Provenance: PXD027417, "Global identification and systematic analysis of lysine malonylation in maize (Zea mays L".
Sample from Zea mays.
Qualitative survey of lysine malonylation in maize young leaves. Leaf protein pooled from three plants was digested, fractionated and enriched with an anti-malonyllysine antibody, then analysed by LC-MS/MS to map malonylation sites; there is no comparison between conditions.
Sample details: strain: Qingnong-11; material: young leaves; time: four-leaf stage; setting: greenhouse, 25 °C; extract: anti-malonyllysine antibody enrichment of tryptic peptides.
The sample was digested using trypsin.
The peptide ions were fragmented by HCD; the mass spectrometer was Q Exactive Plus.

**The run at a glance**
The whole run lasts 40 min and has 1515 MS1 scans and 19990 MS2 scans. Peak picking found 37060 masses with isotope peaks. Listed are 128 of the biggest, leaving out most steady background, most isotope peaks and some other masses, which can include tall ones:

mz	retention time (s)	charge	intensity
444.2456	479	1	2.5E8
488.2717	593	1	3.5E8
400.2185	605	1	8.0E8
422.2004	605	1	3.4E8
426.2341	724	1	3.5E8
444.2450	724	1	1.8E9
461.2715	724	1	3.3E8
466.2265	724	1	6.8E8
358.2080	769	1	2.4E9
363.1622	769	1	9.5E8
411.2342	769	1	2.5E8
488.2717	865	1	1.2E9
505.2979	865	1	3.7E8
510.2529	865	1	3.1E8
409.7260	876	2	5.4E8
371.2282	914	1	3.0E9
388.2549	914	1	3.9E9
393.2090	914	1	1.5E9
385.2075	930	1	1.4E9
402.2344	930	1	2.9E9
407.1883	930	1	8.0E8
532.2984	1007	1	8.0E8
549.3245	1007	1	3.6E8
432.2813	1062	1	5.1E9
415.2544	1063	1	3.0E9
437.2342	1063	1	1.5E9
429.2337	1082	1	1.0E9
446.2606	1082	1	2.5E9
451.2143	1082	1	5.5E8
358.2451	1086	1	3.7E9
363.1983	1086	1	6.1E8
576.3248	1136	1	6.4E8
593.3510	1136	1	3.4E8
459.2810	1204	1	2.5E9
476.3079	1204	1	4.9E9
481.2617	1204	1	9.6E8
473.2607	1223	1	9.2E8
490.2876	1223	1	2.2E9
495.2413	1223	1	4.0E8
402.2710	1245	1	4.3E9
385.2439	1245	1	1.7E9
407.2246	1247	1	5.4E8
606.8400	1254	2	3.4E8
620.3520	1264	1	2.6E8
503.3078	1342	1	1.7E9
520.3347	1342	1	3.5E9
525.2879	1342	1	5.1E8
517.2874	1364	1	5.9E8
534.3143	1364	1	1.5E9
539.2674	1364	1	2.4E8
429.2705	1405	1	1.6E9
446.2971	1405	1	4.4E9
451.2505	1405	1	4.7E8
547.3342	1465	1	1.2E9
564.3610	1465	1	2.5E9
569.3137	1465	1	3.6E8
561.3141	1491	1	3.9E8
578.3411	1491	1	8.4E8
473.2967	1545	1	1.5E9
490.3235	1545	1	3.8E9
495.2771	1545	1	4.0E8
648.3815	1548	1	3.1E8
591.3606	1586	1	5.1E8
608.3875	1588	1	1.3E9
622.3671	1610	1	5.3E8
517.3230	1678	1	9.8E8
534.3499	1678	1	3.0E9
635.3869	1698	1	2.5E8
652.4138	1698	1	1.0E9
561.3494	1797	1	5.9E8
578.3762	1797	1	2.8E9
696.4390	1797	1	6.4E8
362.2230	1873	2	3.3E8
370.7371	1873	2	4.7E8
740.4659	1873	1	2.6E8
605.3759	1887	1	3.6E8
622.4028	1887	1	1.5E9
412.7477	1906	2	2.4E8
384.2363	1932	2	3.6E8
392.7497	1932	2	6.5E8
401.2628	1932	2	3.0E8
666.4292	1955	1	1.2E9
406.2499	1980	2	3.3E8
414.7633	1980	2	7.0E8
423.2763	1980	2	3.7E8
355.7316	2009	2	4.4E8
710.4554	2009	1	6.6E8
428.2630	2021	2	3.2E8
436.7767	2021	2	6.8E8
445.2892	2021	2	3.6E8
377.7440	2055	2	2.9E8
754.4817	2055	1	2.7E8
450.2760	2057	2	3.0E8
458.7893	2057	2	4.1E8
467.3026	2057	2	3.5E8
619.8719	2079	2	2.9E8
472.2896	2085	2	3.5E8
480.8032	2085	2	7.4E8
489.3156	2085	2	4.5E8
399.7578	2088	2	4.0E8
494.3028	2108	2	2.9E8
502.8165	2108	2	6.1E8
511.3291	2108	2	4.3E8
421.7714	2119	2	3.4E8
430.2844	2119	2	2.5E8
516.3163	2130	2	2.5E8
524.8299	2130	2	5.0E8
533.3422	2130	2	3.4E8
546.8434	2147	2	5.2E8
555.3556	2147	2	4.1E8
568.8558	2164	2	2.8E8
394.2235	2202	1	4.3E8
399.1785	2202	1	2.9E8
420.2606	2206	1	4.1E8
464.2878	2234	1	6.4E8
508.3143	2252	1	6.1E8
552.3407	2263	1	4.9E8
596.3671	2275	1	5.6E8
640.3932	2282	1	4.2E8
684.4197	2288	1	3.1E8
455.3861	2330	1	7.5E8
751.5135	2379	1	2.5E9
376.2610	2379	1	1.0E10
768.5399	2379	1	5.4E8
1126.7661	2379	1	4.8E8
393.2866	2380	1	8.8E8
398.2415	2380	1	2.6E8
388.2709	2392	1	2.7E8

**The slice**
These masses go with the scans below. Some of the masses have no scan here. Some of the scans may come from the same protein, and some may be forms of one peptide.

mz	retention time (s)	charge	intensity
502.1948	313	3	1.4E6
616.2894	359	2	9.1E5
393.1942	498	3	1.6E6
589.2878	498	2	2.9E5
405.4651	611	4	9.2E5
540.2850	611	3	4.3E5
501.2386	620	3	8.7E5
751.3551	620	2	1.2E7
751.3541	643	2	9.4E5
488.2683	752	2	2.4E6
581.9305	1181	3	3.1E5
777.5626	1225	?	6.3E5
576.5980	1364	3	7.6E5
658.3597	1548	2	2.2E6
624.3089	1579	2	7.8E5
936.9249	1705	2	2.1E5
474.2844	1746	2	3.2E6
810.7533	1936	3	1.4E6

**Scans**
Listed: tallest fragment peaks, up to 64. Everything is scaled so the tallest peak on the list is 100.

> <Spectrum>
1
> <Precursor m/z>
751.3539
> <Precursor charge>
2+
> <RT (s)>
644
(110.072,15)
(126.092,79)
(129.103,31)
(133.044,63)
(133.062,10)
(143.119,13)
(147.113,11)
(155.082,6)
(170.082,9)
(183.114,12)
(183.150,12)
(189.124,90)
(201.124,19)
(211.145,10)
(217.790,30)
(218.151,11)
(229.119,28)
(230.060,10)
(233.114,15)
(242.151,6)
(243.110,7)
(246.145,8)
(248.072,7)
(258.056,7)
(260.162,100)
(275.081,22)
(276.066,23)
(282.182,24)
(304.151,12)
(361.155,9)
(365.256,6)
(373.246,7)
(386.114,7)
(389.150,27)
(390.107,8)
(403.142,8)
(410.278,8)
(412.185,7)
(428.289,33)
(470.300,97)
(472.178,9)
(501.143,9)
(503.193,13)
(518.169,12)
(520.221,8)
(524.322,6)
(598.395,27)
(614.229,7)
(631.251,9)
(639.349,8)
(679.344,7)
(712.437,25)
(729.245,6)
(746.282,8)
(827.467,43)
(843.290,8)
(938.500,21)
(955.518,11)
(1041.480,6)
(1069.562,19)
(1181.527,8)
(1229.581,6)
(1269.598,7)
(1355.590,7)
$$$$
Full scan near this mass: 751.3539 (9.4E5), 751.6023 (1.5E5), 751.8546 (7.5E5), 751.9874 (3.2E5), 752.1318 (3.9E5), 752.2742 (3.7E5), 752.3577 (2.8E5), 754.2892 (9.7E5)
ID: LDC[+57.0215]NQDNK[+86.0004]PLAK
How sure: secure, 99%
Also possible: none in contention
From: Thioredoxin F, chloroplastic (Os01g0913000_0, A0A8J8XU78)
Marked peaks: y1 +K 147.11; y2 +A 218.15; y4 +PL 428.29; b2 +LD 229.12; b3 +C[+57.0215] 389.15; b4 +N 503.19; b5 +Q 631.25; b6 +D 746.28; b11 1355.59; y1-18 129.10; y4-18 410.28; b5-17 614.23; b6-17 729.25; b7-17 843.29; a2 201.12; a3 361.16; immonium C(cam) 133.04

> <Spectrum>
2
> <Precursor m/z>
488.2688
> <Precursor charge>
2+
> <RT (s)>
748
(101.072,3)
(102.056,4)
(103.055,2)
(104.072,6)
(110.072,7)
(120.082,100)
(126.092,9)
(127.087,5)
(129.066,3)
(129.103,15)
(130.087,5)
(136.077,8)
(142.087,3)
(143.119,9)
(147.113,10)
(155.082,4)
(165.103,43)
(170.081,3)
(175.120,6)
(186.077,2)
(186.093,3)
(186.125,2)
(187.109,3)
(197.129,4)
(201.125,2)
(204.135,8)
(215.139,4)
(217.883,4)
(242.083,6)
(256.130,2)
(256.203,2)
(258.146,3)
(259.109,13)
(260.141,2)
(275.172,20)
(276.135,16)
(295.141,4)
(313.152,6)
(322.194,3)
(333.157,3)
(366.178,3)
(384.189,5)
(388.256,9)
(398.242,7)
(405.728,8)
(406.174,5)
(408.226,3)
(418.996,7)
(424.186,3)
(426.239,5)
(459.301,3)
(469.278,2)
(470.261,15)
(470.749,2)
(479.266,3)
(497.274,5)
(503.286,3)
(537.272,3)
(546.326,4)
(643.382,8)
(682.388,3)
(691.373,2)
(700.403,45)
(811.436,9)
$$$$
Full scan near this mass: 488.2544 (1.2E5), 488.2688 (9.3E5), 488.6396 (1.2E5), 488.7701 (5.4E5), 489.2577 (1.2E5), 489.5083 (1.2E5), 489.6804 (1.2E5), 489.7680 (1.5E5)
ID: FQGPSAIAGK
How sure: secure, 99%
Also possible: none in contention
From: Nuclear transport factor 2 (NTF2_1, A0A8J8YDY3)
Marked peaks: y1 +K 147.11; y2 +G 204.14; y3 +A 275.17; y4 +I 388.26; y6 +SA 546.33; y7 +P 643.38; y7^2+ 322.19; y8 +G 700.40; b2 +FQ 276.14; b3 +G 333.16; y1-18 129.10; y1-17 130.09; y2-18 186.13; y2-17 187.11; y3-17 258.15; y8-18 682.39; y9-18^2+ 405.73; b2-17 259.11; precursor-18^2+ 479.27; GP-28 internal 127.09; AG internal 129.07; GP internal 155.08; PSA internal 256.13; GPSA internal 313.15; PSAIAG internal 497.27; immonium Q 101.07; immonium F 120.08

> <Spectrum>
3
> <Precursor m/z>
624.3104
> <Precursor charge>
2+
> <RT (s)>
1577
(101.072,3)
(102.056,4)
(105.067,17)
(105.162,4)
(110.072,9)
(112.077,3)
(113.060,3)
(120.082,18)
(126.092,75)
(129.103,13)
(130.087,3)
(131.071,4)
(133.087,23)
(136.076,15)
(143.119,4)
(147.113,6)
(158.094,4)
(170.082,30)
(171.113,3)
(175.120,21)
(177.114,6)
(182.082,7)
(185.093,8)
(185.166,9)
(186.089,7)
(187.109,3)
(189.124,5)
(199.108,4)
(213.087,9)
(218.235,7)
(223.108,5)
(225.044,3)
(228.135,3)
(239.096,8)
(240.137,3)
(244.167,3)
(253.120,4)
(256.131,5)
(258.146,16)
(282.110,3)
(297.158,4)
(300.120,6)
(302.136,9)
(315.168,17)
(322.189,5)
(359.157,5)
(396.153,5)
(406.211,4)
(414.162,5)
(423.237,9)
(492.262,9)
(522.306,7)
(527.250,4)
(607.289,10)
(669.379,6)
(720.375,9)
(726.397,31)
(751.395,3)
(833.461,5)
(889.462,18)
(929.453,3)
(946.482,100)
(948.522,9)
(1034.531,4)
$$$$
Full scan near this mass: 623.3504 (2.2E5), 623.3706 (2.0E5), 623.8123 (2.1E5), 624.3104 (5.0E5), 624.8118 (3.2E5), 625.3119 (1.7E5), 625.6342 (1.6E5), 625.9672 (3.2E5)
ID: SK[+86.0004]GYGFVTFR
How sure: secure, 99%
Also possible: none in contention
From: UBP1-associated protein 2C (UBA2C_1, A0A3L6DMC9)
Marked peaks: y1 +R 175.12; y2 +F 322.19; y3 +T 423.24; y4 +V 522.31; y5 +F 669.38; y6 +G 726.40; y7 +Y 889.46; y8 +G 946.48; b2 +SK[+86.0004] 302.14; b3 +G 359.16; y1-17 158.09; y3-17 406.21; y8-17 929.45; immonium F 120.08; immonium Y 136.08

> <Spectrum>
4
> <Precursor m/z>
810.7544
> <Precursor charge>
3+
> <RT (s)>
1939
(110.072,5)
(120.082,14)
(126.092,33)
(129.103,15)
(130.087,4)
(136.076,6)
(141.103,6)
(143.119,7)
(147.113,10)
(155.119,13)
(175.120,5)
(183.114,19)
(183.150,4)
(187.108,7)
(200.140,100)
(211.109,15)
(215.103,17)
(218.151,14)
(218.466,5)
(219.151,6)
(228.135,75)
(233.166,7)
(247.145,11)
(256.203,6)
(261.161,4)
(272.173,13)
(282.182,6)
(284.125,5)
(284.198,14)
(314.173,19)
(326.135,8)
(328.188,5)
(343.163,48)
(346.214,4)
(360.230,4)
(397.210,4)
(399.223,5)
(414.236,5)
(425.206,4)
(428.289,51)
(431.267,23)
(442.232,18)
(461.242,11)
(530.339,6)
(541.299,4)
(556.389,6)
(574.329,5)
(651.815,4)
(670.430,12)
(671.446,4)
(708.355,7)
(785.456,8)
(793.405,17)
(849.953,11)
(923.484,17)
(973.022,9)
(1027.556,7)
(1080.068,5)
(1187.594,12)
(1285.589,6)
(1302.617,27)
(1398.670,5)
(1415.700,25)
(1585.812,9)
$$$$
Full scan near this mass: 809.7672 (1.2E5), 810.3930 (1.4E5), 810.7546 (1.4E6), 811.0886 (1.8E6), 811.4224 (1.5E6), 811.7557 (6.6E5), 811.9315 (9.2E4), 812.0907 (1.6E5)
Relative to scan 1, this peptide measures about 928.55 Da heavier. The peaks in common include that scan's y1, y2 and y4.
ID: NLDVVFLK[+86.0004]LDC[+57.0215]NQDNKPLAK
How sure: secure, 99%
Also possible: none in contention
From: Thioredoxin F, chloroplastic (Os01g0913000_0, A0A8J8XU78)
Marked peaks: y1 +K 147.11; y2 +A 218.15; y4 +PL 428.29; y5 +K 556.39; y6 +N 670.43; y7 +D 785.46; y9 +NQ 1027.56; y10 +C[+57.0215] 1187.59; y11 +D 1302.62; y11^2+ 651.82; y12 +L 1415.70; y12^2+ 708.36; b2 +NL 228.14; b3 +D 343.16; b4 +V 442.23; b5 +V 541.30; y1-18 129.10; y1-17 130.09; y11-17 1285.59; y12-17 1398.67; b2-17 211.11; b3-17 326.14; b4-17 425.21; a2 200.14; a4 414.24; DV-28 internal 187.11; DV internal 215.10; VF-28 internal 219.15; FL-28 internal 233.17; VF internal 247.15; FL internal 261.16; PLA internal 282.18; DVV internal 314.17; LK[+86.0004] internal 328.19; VVF internal 346.21; VFL internal 360.23; DVVF internal 461.24; VFLK[+86.0004] internal 574.33; immonium F 120.08

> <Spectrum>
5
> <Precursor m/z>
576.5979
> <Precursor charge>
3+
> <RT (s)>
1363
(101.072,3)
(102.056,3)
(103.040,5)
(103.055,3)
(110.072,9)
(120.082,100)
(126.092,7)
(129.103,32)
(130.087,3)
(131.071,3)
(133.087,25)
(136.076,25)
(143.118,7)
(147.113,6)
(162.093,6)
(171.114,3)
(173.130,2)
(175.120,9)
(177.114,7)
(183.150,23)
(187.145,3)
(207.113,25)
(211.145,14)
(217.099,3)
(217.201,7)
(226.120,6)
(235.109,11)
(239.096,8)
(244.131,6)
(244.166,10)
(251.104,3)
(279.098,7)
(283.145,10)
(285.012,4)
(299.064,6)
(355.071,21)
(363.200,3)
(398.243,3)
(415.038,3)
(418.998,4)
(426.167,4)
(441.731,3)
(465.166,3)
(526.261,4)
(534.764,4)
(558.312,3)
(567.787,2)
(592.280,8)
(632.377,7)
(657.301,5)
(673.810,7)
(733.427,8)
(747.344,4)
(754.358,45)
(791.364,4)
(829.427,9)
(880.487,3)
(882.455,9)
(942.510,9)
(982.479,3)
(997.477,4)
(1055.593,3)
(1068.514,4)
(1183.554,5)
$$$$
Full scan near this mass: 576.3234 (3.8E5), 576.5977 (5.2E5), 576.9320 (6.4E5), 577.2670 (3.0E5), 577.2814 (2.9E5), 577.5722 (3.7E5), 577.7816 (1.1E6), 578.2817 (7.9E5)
ID: FSFYDADKPMYTSR
How sure: secure, 99%
Also possible: none in contention
From: Glucose-1-phosphate adenylyltransferase (ZEAMMB73_Zm00001d033910, A0A317YIY6)
Marked peaks: y1 +R 175.12; y3 +TS 363.20; y4 +Y 526.26; y5 +M 657.30; y6 +P 754.36; y7 +K 882.46; y7^2+ 441.73; y8 +D 997.48; y9 +A 1068.51; y9^2+ 534.76; y10 +D 1183.55; y10^2+ 592.28; y11^2+ +Y 673.81; y12^2+ +F 747.34; b2 +FS 235.11; b2-18 217.10; a2 207.11; DK internal 244.13; YD-28 internal 251.10; YD internal 279.10; FYD internal 426.17; YDAD internal 465.17; immonium F 120.08; immonium Y 136.08

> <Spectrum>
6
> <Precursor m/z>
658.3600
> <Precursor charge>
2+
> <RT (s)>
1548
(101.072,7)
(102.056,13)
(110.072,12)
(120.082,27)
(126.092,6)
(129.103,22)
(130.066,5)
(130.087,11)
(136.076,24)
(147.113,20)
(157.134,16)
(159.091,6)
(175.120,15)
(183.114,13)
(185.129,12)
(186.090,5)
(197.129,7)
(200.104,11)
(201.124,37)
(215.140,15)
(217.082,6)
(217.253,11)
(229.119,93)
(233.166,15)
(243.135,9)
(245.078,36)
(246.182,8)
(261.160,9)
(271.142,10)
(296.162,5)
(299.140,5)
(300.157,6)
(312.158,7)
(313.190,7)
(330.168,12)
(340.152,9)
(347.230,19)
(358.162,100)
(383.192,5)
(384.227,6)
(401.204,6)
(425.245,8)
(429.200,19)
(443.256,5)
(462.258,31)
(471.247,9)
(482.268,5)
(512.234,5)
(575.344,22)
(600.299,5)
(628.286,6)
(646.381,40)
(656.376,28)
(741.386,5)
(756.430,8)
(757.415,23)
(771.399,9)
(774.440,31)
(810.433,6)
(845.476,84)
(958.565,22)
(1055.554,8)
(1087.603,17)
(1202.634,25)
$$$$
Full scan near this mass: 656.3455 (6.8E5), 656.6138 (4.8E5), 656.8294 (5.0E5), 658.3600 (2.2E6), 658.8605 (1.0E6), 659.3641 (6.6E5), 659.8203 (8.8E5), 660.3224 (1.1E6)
ID: IDELAQAIDTVK
How sure: secure, 99%
Also possible: none in contention
From: Thioredoxin F, chloroplastic (Os01g0913000_0, A0A8J8XU78)
Marked peaks: y1 +K 147.11; y2 +V 246.18; y3 +T 347.23; y4 +D 462.26; y5 +I 575.34; y6 +A 646.38; y7 +Q 774.44; y8 +A 845.48; y9 +L 958.57; y10 +E 1087.60; y11 +D 1202.63; b2 +ID 229.12; b3 +E 358.16; b4 +L 471.25; b7 +AQA 741.39; y1-18 129.10; y1-17 130.09; y7-18 756.43; y7-17 757.42; b3-18 340.15; a2 201.12; a3 330.17; a4 443.26; LA-28 internal 157.13; LA internal 185.13; AQ internal 200.10; EL-28 internal 215.14; DT internal 217.08; EL internal 243.14; DE internal 245.08; AQA internal 271.14; AID internal 300.16; LAQ internal 313.19; LAQA internal 384.23; AIDT internal 401.20; DELA internal 429.20; immonium Q 101.07; immonium E 102.06

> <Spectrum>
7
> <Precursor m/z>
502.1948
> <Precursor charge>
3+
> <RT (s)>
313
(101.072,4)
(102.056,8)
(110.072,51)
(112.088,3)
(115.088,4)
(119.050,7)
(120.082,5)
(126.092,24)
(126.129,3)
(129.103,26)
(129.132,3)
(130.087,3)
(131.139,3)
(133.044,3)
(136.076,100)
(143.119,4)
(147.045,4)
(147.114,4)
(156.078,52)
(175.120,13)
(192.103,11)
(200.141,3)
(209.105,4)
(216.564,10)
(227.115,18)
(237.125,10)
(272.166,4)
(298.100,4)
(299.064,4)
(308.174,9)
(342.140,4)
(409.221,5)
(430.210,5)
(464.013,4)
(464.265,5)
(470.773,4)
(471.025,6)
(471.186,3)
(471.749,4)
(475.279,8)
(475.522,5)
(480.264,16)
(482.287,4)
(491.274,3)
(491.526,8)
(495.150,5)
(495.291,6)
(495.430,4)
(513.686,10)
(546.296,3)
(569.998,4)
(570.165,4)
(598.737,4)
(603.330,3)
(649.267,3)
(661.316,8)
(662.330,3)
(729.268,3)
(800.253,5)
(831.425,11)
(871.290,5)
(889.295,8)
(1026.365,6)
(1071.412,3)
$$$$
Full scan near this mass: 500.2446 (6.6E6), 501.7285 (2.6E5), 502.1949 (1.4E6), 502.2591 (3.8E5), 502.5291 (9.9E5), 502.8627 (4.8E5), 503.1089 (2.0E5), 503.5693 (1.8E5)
ID: YTK[+86.0004]HC[+57.0215]EEEDAH
How sure: secure, 99%
Also possible: none in contention
From: Glycine cleavage system H protein (GDCSH, A0A3L6GCI9)
Marked peaks: y1 +H 156.08; y2 +A 227.12; y3 +D 342.14; y4 +E 471.19; y6 +EE 729.27; y7 +C[+57.0215] 889.30; y8 +H 1026.37; y8^2+ 513.69; y2-18 209.11; y7-18 871.29; a2 237.13; HC[+57.0215] internal 298.10; immonium E 102.06; immonium H 110.07; immonium C(cam) 133.04; immonium Y 136.08

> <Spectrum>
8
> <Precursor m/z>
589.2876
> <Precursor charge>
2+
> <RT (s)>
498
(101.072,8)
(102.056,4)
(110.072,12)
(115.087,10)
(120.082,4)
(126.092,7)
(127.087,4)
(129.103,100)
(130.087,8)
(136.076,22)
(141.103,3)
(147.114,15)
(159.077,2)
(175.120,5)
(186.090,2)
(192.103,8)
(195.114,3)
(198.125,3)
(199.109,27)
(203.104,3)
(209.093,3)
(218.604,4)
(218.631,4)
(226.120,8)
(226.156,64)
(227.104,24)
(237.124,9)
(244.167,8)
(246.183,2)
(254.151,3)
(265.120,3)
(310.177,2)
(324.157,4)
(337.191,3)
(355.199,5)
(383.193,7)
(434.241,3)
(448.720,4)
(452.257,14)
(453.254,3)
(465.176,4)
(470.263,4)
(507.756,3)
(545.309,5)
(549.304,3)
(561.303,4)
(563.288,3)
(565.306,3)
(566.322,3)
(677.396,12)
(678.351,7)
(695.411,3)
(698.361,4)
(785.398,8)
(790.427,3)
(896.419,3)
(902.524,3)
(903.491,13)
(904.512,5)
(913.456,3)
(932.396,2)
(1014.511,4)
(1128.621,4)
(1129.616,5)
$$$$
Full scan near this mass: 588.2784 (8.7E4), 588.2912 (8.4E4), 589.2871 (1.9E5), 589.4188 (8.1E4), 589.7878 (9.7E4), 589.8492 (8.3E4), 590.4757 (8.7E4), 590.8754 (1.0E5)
ID: YTQSHEWVK
How sure: secure, 99%
Also possible: none in contention
From: Glycine cleavage system H protein (GDCSH, A0A3L6GCI9)
Marked peaks: y1 +K 147.11; y2 +V 246.18; y4 +EW 561.30; y5 +H 698.36; y6 +S 785.40; y7 +Q 913.46; y8 +T 1014.51; y8^2+ 507.76; b2 +YT 265.12; b7 932.40; y1-18 129.10; y1-17 130.09; y7-17^2+ 448.72; a2 237.12; immonium Q 101.07; immonium E 102.06; immonium H 110.07; immonium Y 136.08

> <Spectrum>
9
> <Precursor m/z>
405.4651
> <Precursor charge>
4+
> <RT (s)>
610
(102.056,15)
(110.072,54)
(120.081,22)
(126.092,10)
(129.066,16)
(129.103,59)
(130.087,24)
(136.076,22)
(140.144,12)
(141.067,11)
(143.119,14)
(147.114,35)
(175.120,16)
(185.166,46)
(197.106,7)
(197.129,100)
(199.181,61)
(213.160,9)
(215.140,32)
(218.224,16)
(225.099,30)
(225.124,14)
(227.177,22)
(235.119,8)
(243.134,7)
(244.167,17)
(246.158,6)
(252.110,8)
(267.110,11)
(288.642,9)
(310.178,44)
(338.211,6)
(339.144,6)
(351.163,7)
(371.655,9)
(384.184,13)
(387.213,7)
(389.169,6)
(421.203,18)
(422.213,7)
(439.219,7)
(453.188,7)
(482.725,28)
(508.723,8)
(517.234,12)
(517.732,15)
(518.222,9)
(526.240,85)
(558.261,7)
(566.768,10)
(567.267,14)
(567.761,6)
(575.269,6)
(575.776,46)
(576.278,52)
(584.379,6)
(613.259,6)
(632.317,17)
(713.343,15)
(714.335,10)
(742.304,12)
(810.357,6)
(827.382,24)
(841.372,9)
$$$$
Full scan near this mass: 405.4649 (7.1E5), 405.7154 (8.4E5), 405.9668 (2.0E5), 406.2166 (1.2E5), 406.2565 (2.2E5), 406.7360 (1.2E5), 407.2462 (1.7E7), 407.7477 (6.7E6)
ID: ELLLVSHNHHEYK
How sure: secure, 99%
Also possible: none in contention
From: V-type proton ATPase subunit E (Zm00014a_026117, A0A3L6FI63)
Marked peaks: y1 +K 147.11; y2 +Y 310.18; y3 +E 439.22; y4 +H 576.28; y4^2+ 288.64; y5 +H 713.34; y6 +N 827.38; y7^2+ +H 482.73; y8^2+ +S 526.24; y8^3+ 351.16; y9^2+ +V 575.78; y9^3+ 384.18; y10^2+ +L 632.32; b2 +EL 243.13; y1-18 129.10; y1-17 130.09; y3-18 421.20; y4-18 558.26; y6-17 810.36; y8-18^2+ 517.23; y8-17^2+ 517.73; y9-18^2+ 566.77; y9-17^2+ 567.27; b2-18 225.12; b3-18 338.21; a1 102.06; a2 215.14; LV-28 internal 185.17; SH-28 internal 197.11; LL-28 internal 199.18; LV internal 213.16; SH internal 225.10; LL internal 227.18; HN internal 252.11; HE internal 267.11; SHN internal 339.14; HNH internal 389.17; immonium H 110.07; immonium Y 136.08; y3-18 isotope 422.21; y9-17^2+ isotope 567.76; y5 isotope 714.34

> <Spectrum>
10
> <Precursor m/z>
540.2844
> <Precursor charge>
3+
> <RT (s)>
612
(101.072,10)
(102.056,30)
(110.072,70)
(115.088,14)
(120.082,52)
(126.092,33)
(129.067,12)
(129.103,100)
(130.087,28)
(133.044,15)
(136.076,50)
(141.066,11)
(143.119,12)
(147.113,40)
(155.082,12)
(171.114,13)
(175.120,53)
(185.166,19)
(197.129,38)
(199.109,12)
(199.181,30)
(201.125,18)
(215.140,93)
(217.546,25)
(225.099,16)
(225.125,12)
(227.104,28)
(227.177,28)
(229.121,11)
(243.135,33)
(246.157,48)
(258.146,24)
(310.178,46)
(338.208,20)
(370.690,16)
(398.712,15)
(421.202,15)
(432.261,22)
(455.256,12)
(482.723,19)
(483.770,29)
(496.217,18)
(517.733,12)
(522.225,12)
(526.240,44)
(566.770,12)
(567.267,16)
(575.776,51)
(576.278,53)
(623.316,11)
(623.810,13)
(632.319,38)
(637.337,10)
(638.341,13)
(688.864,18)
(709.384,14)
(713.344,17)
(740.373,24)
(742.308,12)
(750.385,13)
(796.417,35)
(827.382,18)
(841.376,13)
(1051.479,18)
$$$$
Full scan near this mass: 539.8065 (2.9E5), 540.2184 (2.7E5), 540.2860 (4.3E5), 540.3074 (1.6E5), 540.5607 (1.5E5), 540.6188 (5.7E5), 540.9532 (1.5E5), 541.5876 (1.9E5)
Same neutral mass as scan 9, in a different charge state and at about the same time. Recurring here: that scan's y2, y4, y5, y6, y7^2+, y8^2+, y9^2+ and y10^2+.
ID: ELLLVSHNHHEYK
How sure: secure, 99%
Also possible: none in contention
From: V-type proton ATPase subunit E (Zm00014a_026117, A0A3L6FI63)
Marked peaks: y1 +K 147.11; y2 +Y 310.18; y4 +HE 576.28; y5 +H 713.34; y6 +N 827.38; y7^2+ +H 482.72; y8 +S 1051.48; y8^2+ 526.24; y9^2+ +V 575.78; y10^2+ +L 632.32; y11^2+ +L 688.86; b2 +EL 243.14; y1-18 129.10; y1-17 130.09; y8-17^2+ 517.73; y9-18^2+ 566.77; y9-17^2+ 567.27; y10-18^2+ 623.32; y10-17^2+ 623.81; b2-18 225.13; b3-18 338.21; a1 102.06; a2 215.14; LL-28 internal 199.18; SH internal 225.10; LL internal 227.18; immonium H 110.07; immonium Y 136.08

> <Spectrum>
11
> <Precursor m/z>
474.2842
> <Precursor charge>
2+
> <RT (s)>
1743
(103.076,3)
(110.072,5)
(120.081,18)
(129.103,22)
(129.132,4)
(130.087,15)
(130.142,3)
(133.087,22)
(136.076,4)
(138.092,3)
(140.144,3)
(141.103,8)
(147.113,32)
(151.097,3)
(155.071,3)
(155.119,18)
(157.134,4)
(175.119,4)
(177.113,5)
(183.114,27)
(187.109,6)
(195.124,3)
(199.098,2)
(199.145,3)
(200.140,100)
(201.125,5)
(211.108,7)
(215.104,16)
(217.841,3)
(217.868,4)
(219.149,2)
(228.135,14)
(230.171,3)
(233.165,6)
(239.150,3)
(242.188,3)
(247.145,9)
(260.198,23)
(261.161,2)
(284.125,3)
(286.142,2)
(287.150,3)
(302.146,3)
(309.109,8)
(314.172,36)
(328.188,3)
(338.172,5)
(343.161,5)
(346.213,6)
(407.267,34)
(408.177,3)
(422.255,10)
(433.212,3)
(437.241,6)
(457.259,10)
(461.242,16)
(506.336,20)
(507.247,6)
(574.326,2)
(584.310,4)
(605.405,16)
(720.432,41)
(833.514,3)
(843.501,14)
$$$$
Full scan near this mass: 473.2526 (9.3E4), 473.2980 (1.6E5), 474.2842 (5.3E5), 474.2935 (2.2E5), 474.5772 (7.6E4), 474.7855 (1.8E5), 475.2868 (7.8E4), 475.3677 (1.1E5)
Relative to scan 4, the neutral mass is about 1482.69 Da lighter. Shared peaks include scan 4's b2, b3 and y1.
ID: NLDVVFLK
How sure: secure, 99%
Also possible: none in contention
From: Thioredoxin F, chloroplastic (Os01g0913000_0, A0A8J8XU78)
Marked peaks: y1 +K 147.11; y2 +L 260.20; y3 +F 407.27; y4 +V 506.34; y5 +V 605.41; y6 +D 720.43; y7 +L 833.51; b2 +NL 228.14; b3 +D 343.16; y1-18 129.10; y1-17 130.09; y2-18 242.19; b2-17 211.11; a2 200.14; DV-28 internal 187.11; VV internal 199.15; DV internal 215.10; VF-28 internal 219.15; FL-28 internal 233.17; VF internal 247.15; FL internal 261.16; DVV internal 314.17; LDV internal 328.19; VVF internal 346.21; DVVF internal 461.24; immonium F 120.08

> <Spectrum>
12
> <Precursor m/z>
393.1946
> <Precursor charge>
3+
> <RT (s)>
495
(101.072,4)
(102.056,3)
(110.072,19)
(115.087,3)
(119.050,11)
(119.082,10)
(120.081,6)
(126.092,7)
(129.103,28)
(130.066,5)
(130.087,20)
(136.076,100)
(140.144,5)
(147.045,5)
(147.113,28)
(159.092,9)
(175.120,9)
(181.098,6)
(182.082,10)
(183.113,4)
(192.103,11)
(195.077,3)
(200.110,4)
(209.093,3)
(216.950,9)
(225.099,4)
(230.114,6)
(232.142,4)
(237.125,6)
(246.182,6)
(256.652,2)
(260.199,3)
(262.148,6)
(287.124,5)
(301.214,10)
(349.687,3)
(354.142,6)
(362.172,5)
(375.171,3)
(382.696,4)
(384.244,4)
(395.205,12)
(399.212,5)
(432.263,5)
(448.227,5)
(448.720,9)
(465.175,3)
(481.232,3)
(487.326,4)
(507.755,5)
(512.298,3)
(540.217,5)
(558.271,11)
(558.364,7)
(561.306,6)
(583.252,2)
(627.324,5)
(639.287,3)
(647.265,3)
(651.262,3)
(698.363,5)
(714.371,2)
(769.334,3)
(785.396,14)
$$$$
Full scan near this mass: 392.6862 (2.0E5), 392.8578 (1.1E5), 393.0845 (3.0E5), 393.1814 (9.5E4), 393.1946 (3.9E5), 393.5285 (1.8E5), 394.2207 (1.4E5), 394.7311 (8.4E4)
Same neutral mass as scan 8, in a different charge state and at about the same time. Recurring here: that scan's y1, y2, y4, y5, y6 and y8^2+.
ID: YTQSHEWVK
How sure: secure, 99%
Also possible: none in contention
From: Glycine cleavage system H protein (GDCSH, A0A3L6GCI9)
Marked peaks: y1 +K 147.11; y2 +V 246.18; y3 +W 432.26; y4 +E 561.31; y5 +H 698.36; y5^2+ 349.69; y6 +S 785.40; y8^2+ +TQ 507.76; y1-18 129.10; y1-17 130.09; y7-18^2+ 448.23; y7-17^2+ 448.72; b3-18 375.17; a2 237.13; SH internal 225.10; TQ internal 230.11; SHE internal 354.14; SHEW internal 540.22; immonium Q 101.07; immonium E 102.06; immonium H 110.07; immonium Y 136.08; immonium W 159.09

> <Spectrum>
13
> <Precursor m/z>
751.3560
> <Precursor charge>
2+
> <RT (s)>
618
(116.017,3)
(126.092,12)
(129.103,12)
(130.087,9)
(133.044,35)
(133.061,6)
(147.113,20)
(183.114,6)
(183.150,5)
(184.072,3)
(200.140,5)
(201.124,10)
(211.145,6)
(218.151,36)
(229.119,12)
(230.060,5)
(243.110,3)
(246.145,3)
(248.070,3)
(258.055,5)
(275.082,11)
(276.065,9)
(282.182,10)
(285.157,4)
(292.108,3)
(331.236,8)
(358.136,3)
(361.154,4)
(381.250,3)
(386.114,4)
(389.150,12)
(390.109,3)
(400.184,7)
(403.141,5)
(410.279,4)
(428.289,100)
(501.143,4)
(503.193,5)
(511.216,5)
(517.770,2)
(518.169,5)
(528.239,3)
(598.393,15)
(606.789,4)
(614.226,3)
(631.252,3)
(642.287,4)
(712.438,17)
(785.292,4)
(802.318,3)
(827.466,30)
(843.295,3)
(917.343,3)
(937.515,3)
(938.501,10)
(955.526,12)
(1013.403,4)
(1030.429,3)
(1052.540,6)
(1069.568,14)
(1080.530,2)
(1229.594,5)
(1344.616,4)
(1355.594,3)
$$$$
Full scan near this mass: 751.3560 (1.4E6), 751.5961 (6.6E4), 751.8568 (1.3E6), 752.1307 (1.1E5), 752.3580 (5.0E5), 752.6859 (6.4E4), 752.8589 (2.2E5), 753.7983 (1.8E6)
Same precursor as scan 1 and at about the same time. Recurring here: that scan's b2, b3, b4, b5, b11, y1, y2 and y4.
ID: LDC[+57.0215]NQDNK[+86.0004]PLAK
How sure: secure, 99%
Also possible: none in contention
From: Thioredoxin F, chloroplastic (Os01g0913000_0, A0A8J8XU78)
Marked peaks: y1 +K 147.11; y2 +A 218.15; y3 +L 331.24; y4 +P 428.29; b2 +LD 229.12; b3 +C[+57.0215] 389.15; b4 +N 503.19; b5 +Q 631.25; b11 1355.59; y1-18 129.10; y1-17 130.09; y2-18 200.14; y4-18 410.28; b5-17 614.23; b7-17 843.30; a2 201.12; a3 361.15; PL-28 internal 183.15; PL internal 211.15; NQ internal 243.11; DC[+57.0215]-28 internal 248.07; C[+57.0215]N internal 275.08; DC[+57.0215] internal 276.07; PLA internal 282.18; NQD internal 358.14; DC[+57.0215]N internal 390.11; C[+57.0215]NQ internal 403.14; DC[+57.0215]NQ internal 518.17; immonium C(cam) 133.04

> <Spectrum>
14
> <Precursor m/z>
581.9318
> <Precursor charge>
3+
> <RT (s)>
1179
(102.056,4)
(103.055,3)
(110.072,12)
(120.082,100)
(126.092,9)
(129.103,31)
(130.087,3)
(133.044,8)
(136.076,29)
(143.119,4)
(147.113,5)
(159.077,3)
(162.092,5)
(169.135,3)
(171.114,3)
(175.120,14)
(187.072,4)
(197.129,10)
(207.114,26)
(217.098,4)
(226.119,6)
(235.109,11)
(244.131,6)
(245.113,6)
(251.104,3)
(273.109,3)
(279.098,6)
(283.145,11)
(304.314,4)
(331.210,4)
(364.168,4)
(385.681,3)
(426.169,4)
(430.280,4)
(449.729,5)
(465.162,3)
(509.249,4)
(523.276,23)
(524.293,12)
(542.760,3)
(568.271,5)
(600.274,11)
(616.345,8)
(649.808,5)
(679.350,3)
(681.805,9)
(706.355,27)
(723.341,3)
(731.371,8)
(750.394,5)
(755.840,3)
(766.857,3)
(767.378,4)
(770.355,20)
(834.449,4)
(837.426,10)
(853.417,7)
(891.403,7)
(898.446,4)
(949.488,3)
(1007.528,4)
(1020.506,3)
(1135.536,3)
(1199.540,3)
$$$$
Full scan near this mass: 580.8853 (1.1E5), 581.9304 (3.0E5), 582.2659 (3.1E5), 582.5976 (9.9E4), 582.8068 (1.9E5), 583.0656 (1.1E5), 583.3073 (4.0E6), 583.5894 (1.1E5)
Relative to scan 5, the neutral mass is about 16.00 Da heavier. Shared peaks include that scan's b2 and y1. Moved by the same mass, divided by the ion's charge: that scan's y6 to 770.36, y7 to 898.45, y7^2+ to 449.73, y9^2+ to 542.76, y10 to 1199.54.
ID: FSFYDADKPM[+15.9949]YTSR
How sure: secure, 99%
Also possible: none in contention
From: Glucose-1-phosphate adenylyltransferase (ZEAMMB73_Zm00001d033910, A0A317YIY6)
Marked peaks: y1 +R 175.12; y6 770.36; y6^2+ 385.68; y7 +K 898.45; y7^2+ 449.73; y9^2+ +AD 542.76; y10 +D 1199.54; y10^2+ 600.27; y11^2+ +Y 681.81; b2 +FS 235.11; y6-64 706.36; y7-64 834.45; y8-64 949.49; y9-64 1020.51; y10-64 1135.54; y10-64^2+ 568.27; y11-64^2+ 649.81; b2-18 217.10; b3-18 364.17; a2 207.11; DA-28 internal 159.08; DA internal 187.07; DK internal 244.13; YD-28 internal 251.10; YD internal 279.10; FYD internal 426.17; YDAD internal 465.16; immonium F 120.08; immonium Y 136.08

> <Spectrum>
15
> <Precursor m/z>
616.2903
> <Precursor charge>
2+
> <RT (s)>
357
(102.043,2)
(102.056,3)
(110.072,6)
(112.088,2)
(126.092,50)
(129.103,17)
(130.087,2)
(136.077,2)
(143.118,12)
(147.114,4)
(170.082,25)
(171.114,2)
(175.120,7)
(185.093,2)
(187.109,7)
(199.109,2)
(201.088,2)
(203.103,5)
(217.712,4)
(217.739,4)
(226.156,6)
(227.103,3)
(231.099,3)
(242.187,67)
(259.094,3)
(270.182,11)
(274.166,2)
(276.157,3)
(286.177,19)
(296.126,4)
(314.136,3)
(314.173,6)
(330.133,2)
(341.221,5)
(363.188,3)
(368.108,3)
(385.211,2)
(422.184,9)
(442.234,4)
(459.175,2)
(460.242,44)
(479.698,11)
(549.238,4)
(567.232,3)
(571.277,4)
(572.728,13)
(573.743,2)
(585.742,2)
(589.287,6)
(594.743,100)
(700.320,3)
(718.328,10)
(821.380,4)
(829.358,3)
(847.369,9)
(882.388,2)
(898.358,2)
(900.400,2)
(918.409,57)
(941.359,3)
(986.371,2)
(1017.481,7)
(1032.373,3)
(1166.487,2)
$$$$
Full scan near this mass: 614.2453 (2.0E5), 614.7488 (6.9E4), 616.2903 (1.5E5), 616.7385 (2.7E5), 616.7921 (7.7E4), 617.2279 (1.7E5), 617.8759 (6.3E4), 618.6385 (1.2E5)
ID: K[+86.0004]VAEEEPSEK
How sure: secure, 99%
Also possible: none in contention
From: Histone H2B.5 (P54348)
Marked peaks: y1 +K 147.11; y2 +E 276.16; y3 +S 363.19; y4 +P 460.24; y5 +E 589.29; y6 +E 718.33; y7 +E 847.37; y8 +A 918.41; y9 +V 1017.48; b2 +K[+86.0004]V 314.17; b3 +A 385.21; y1-18 129.10; y1-17 130.09; y4-18 442.23; y5-18 571.28; y6-18 700.32; y7-18 829.36; y8-18 900.40; a1 187.11; a2 286.18; EPS-18 internal 296.13; EPS internal 314.14; AEE internal 330.13; AEEE internal 459.18; immonium E 102.06

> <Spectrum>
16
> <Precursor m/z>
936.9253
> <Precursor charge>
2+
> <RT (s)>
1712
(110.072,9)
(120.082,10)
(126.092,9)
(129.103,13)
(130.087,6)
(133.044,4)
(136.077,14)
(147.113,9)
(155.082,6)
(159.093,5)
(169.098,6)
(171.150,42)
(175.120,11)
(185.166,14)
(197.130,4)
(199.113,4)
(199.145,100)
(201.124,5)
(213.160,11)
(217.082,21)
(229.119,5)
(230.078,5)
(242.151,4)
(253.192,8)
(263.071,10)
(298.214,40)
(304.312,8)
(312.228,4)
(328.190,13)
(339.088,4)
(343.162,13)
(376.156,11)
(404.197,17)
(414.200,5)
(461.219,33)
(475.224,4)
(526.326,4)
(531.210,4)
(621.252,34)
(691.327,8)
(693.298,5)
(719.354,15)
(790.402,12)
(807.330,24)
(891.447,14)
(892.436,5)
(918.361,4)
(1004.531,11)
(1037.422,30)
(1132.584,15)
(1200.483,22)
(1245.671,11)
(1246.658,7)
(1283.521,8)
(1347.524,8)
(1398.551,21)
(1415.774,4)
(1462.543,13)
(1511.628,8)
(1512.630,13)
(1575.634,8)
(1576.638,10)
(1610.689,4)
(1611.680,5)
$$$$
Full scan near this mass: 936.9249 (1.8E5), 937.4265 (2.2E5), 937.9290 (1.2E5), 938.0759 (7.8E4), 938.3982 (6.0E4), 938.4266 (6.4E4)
ID: VVVLDM[+15.9949]YTEWC[+57.0215]GPC[+57.0215]K
How sure: secure, 99%
Also possible: none in contention
From: Thioredoxin F, chloroplastic (Os01g0913000_0, A0A8J8XU78)
Marked peaks: y1 +K 147.11; y3 +PC[+57.0215] 404.20; y4 +G 461.22; y5 +C[+57.0215] 621.25; y6 +W 807.33; y8 +TE 1037.42; y9 +Y 1200.48; y10 +M[+15.9949] 1347.52; y11 +D 1462.54; y12 +L 1575.63; b2 +VV 199.15; b3 +V 298.21; b5 +LD 526.33; y1-18 129.10; y1-17 130.09; y7-18 918.36; y10-64 1283.52; y11-64 1398.55; y12-64 1511.63; y13-64 1610.69; a2 171.15; GP internal 155.08; VL-28 internal 185.17; LD-28 internal 201.12; VL internal 213.16; LD internal 229.12; DM[+15.9949] internal 263.07; VVL internal 312.23; VLD internal 328.19; LDM[+15.9949] internal 376.16; VLDM[+15.9949] internal 475.22; immonium C(cam) 133.04; immonium Y 136.08; immonium W 159.09; y12-64 isotope 1512.63; y12 isotope 1576.64; y13-64 isotope 1611.68

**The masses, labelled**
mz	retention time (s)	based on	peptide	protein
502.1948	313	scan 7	YTK[+86.0004]HC[+57.0215]EEEDAH	GDCSH
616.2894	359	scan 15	K[+86.0004]VAEEEPSEK	Histone H2B.5 (P54348)
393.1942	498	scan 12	YTQSHEWVK	GDCSH
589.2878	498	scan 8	YTQSHEWVK	GDCSH
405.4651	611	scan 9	ELLLVSHNHHEYK	V-type proton ATPase subunit E (A0A3L6FI63)
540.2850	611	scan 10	ELLLVSHNHHEYK	V-type proton ATPase subunit E (A0A3L6FI63)
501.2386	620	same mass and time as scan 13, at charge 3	LDC[+57.0215]NQDNK[+86.0004]PLAK	Thioredoxin F, chloroplastic (A0A8J8XU78)
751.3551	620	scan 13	LDC[+57.0215]NQDNK[+86.0004]PLAK	Thioredoxin F, chloroplastic (A0A8J8XU78)
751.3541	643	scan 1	LDC[+57.0215]NQDNK[+86.0004]PLAK	Thioredoxin F, chloroplastic (A0A8J8XU78)
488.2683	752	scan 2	FQGPSAIAGK	Nuclear transport factor 2 (A0A8J8YDY3)
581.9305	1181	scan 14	FSFYDADKPM[+15.9949]YTSR	Glucose-1-phosphate adenylyltransferase (A0A317YIY6)
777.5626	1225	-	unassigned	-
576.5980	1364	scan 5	FSFYDADKPMYTSR	Glucose-1-phosphate adenylyltransferase (A0A317YIY6)
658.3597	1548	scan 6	IDELAQAIDTVK	Thioredoxin F, chloroplastic (A0A8J8XU78)
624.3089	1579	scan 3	SK[+86.0004]GYGFVTFR	UBP1-associated protein 2C (A0A3L6DMC9)
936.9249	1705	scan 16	VVVLDM[+15.9949]YTEWC[+57.0215]GPC[+57.0215]K	Thioredoxin F, chloroplastic (A0A8J8XU78)
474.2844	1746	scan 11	NLDVVFLK	Thioredoxin F, chloroplastic (A0A8J8XU78)
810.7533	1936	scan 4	NLDVVFLK[+86.0004]LDC[+57.0215]NQDNKPLAK	Thioredoxin F, chloroplastic (A0A8J8XU78)

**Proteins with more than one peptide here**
- Scans 1, 4, 6, 11, 13 and 16: 5 peptides of Thioredoxin F, chloroplastic (Os01g0913000_0, A0A8J8XU78). These scans cover residues 94-108, 121-140 and 167-178 of its 180 residues.
- Scans 7, 8 and 12: 2 peptides of Glycine cleavage system H protein (GDCSH, A0A3L6GCI9). These scans cover residues 47-55 and 150-160 of its 160 residues.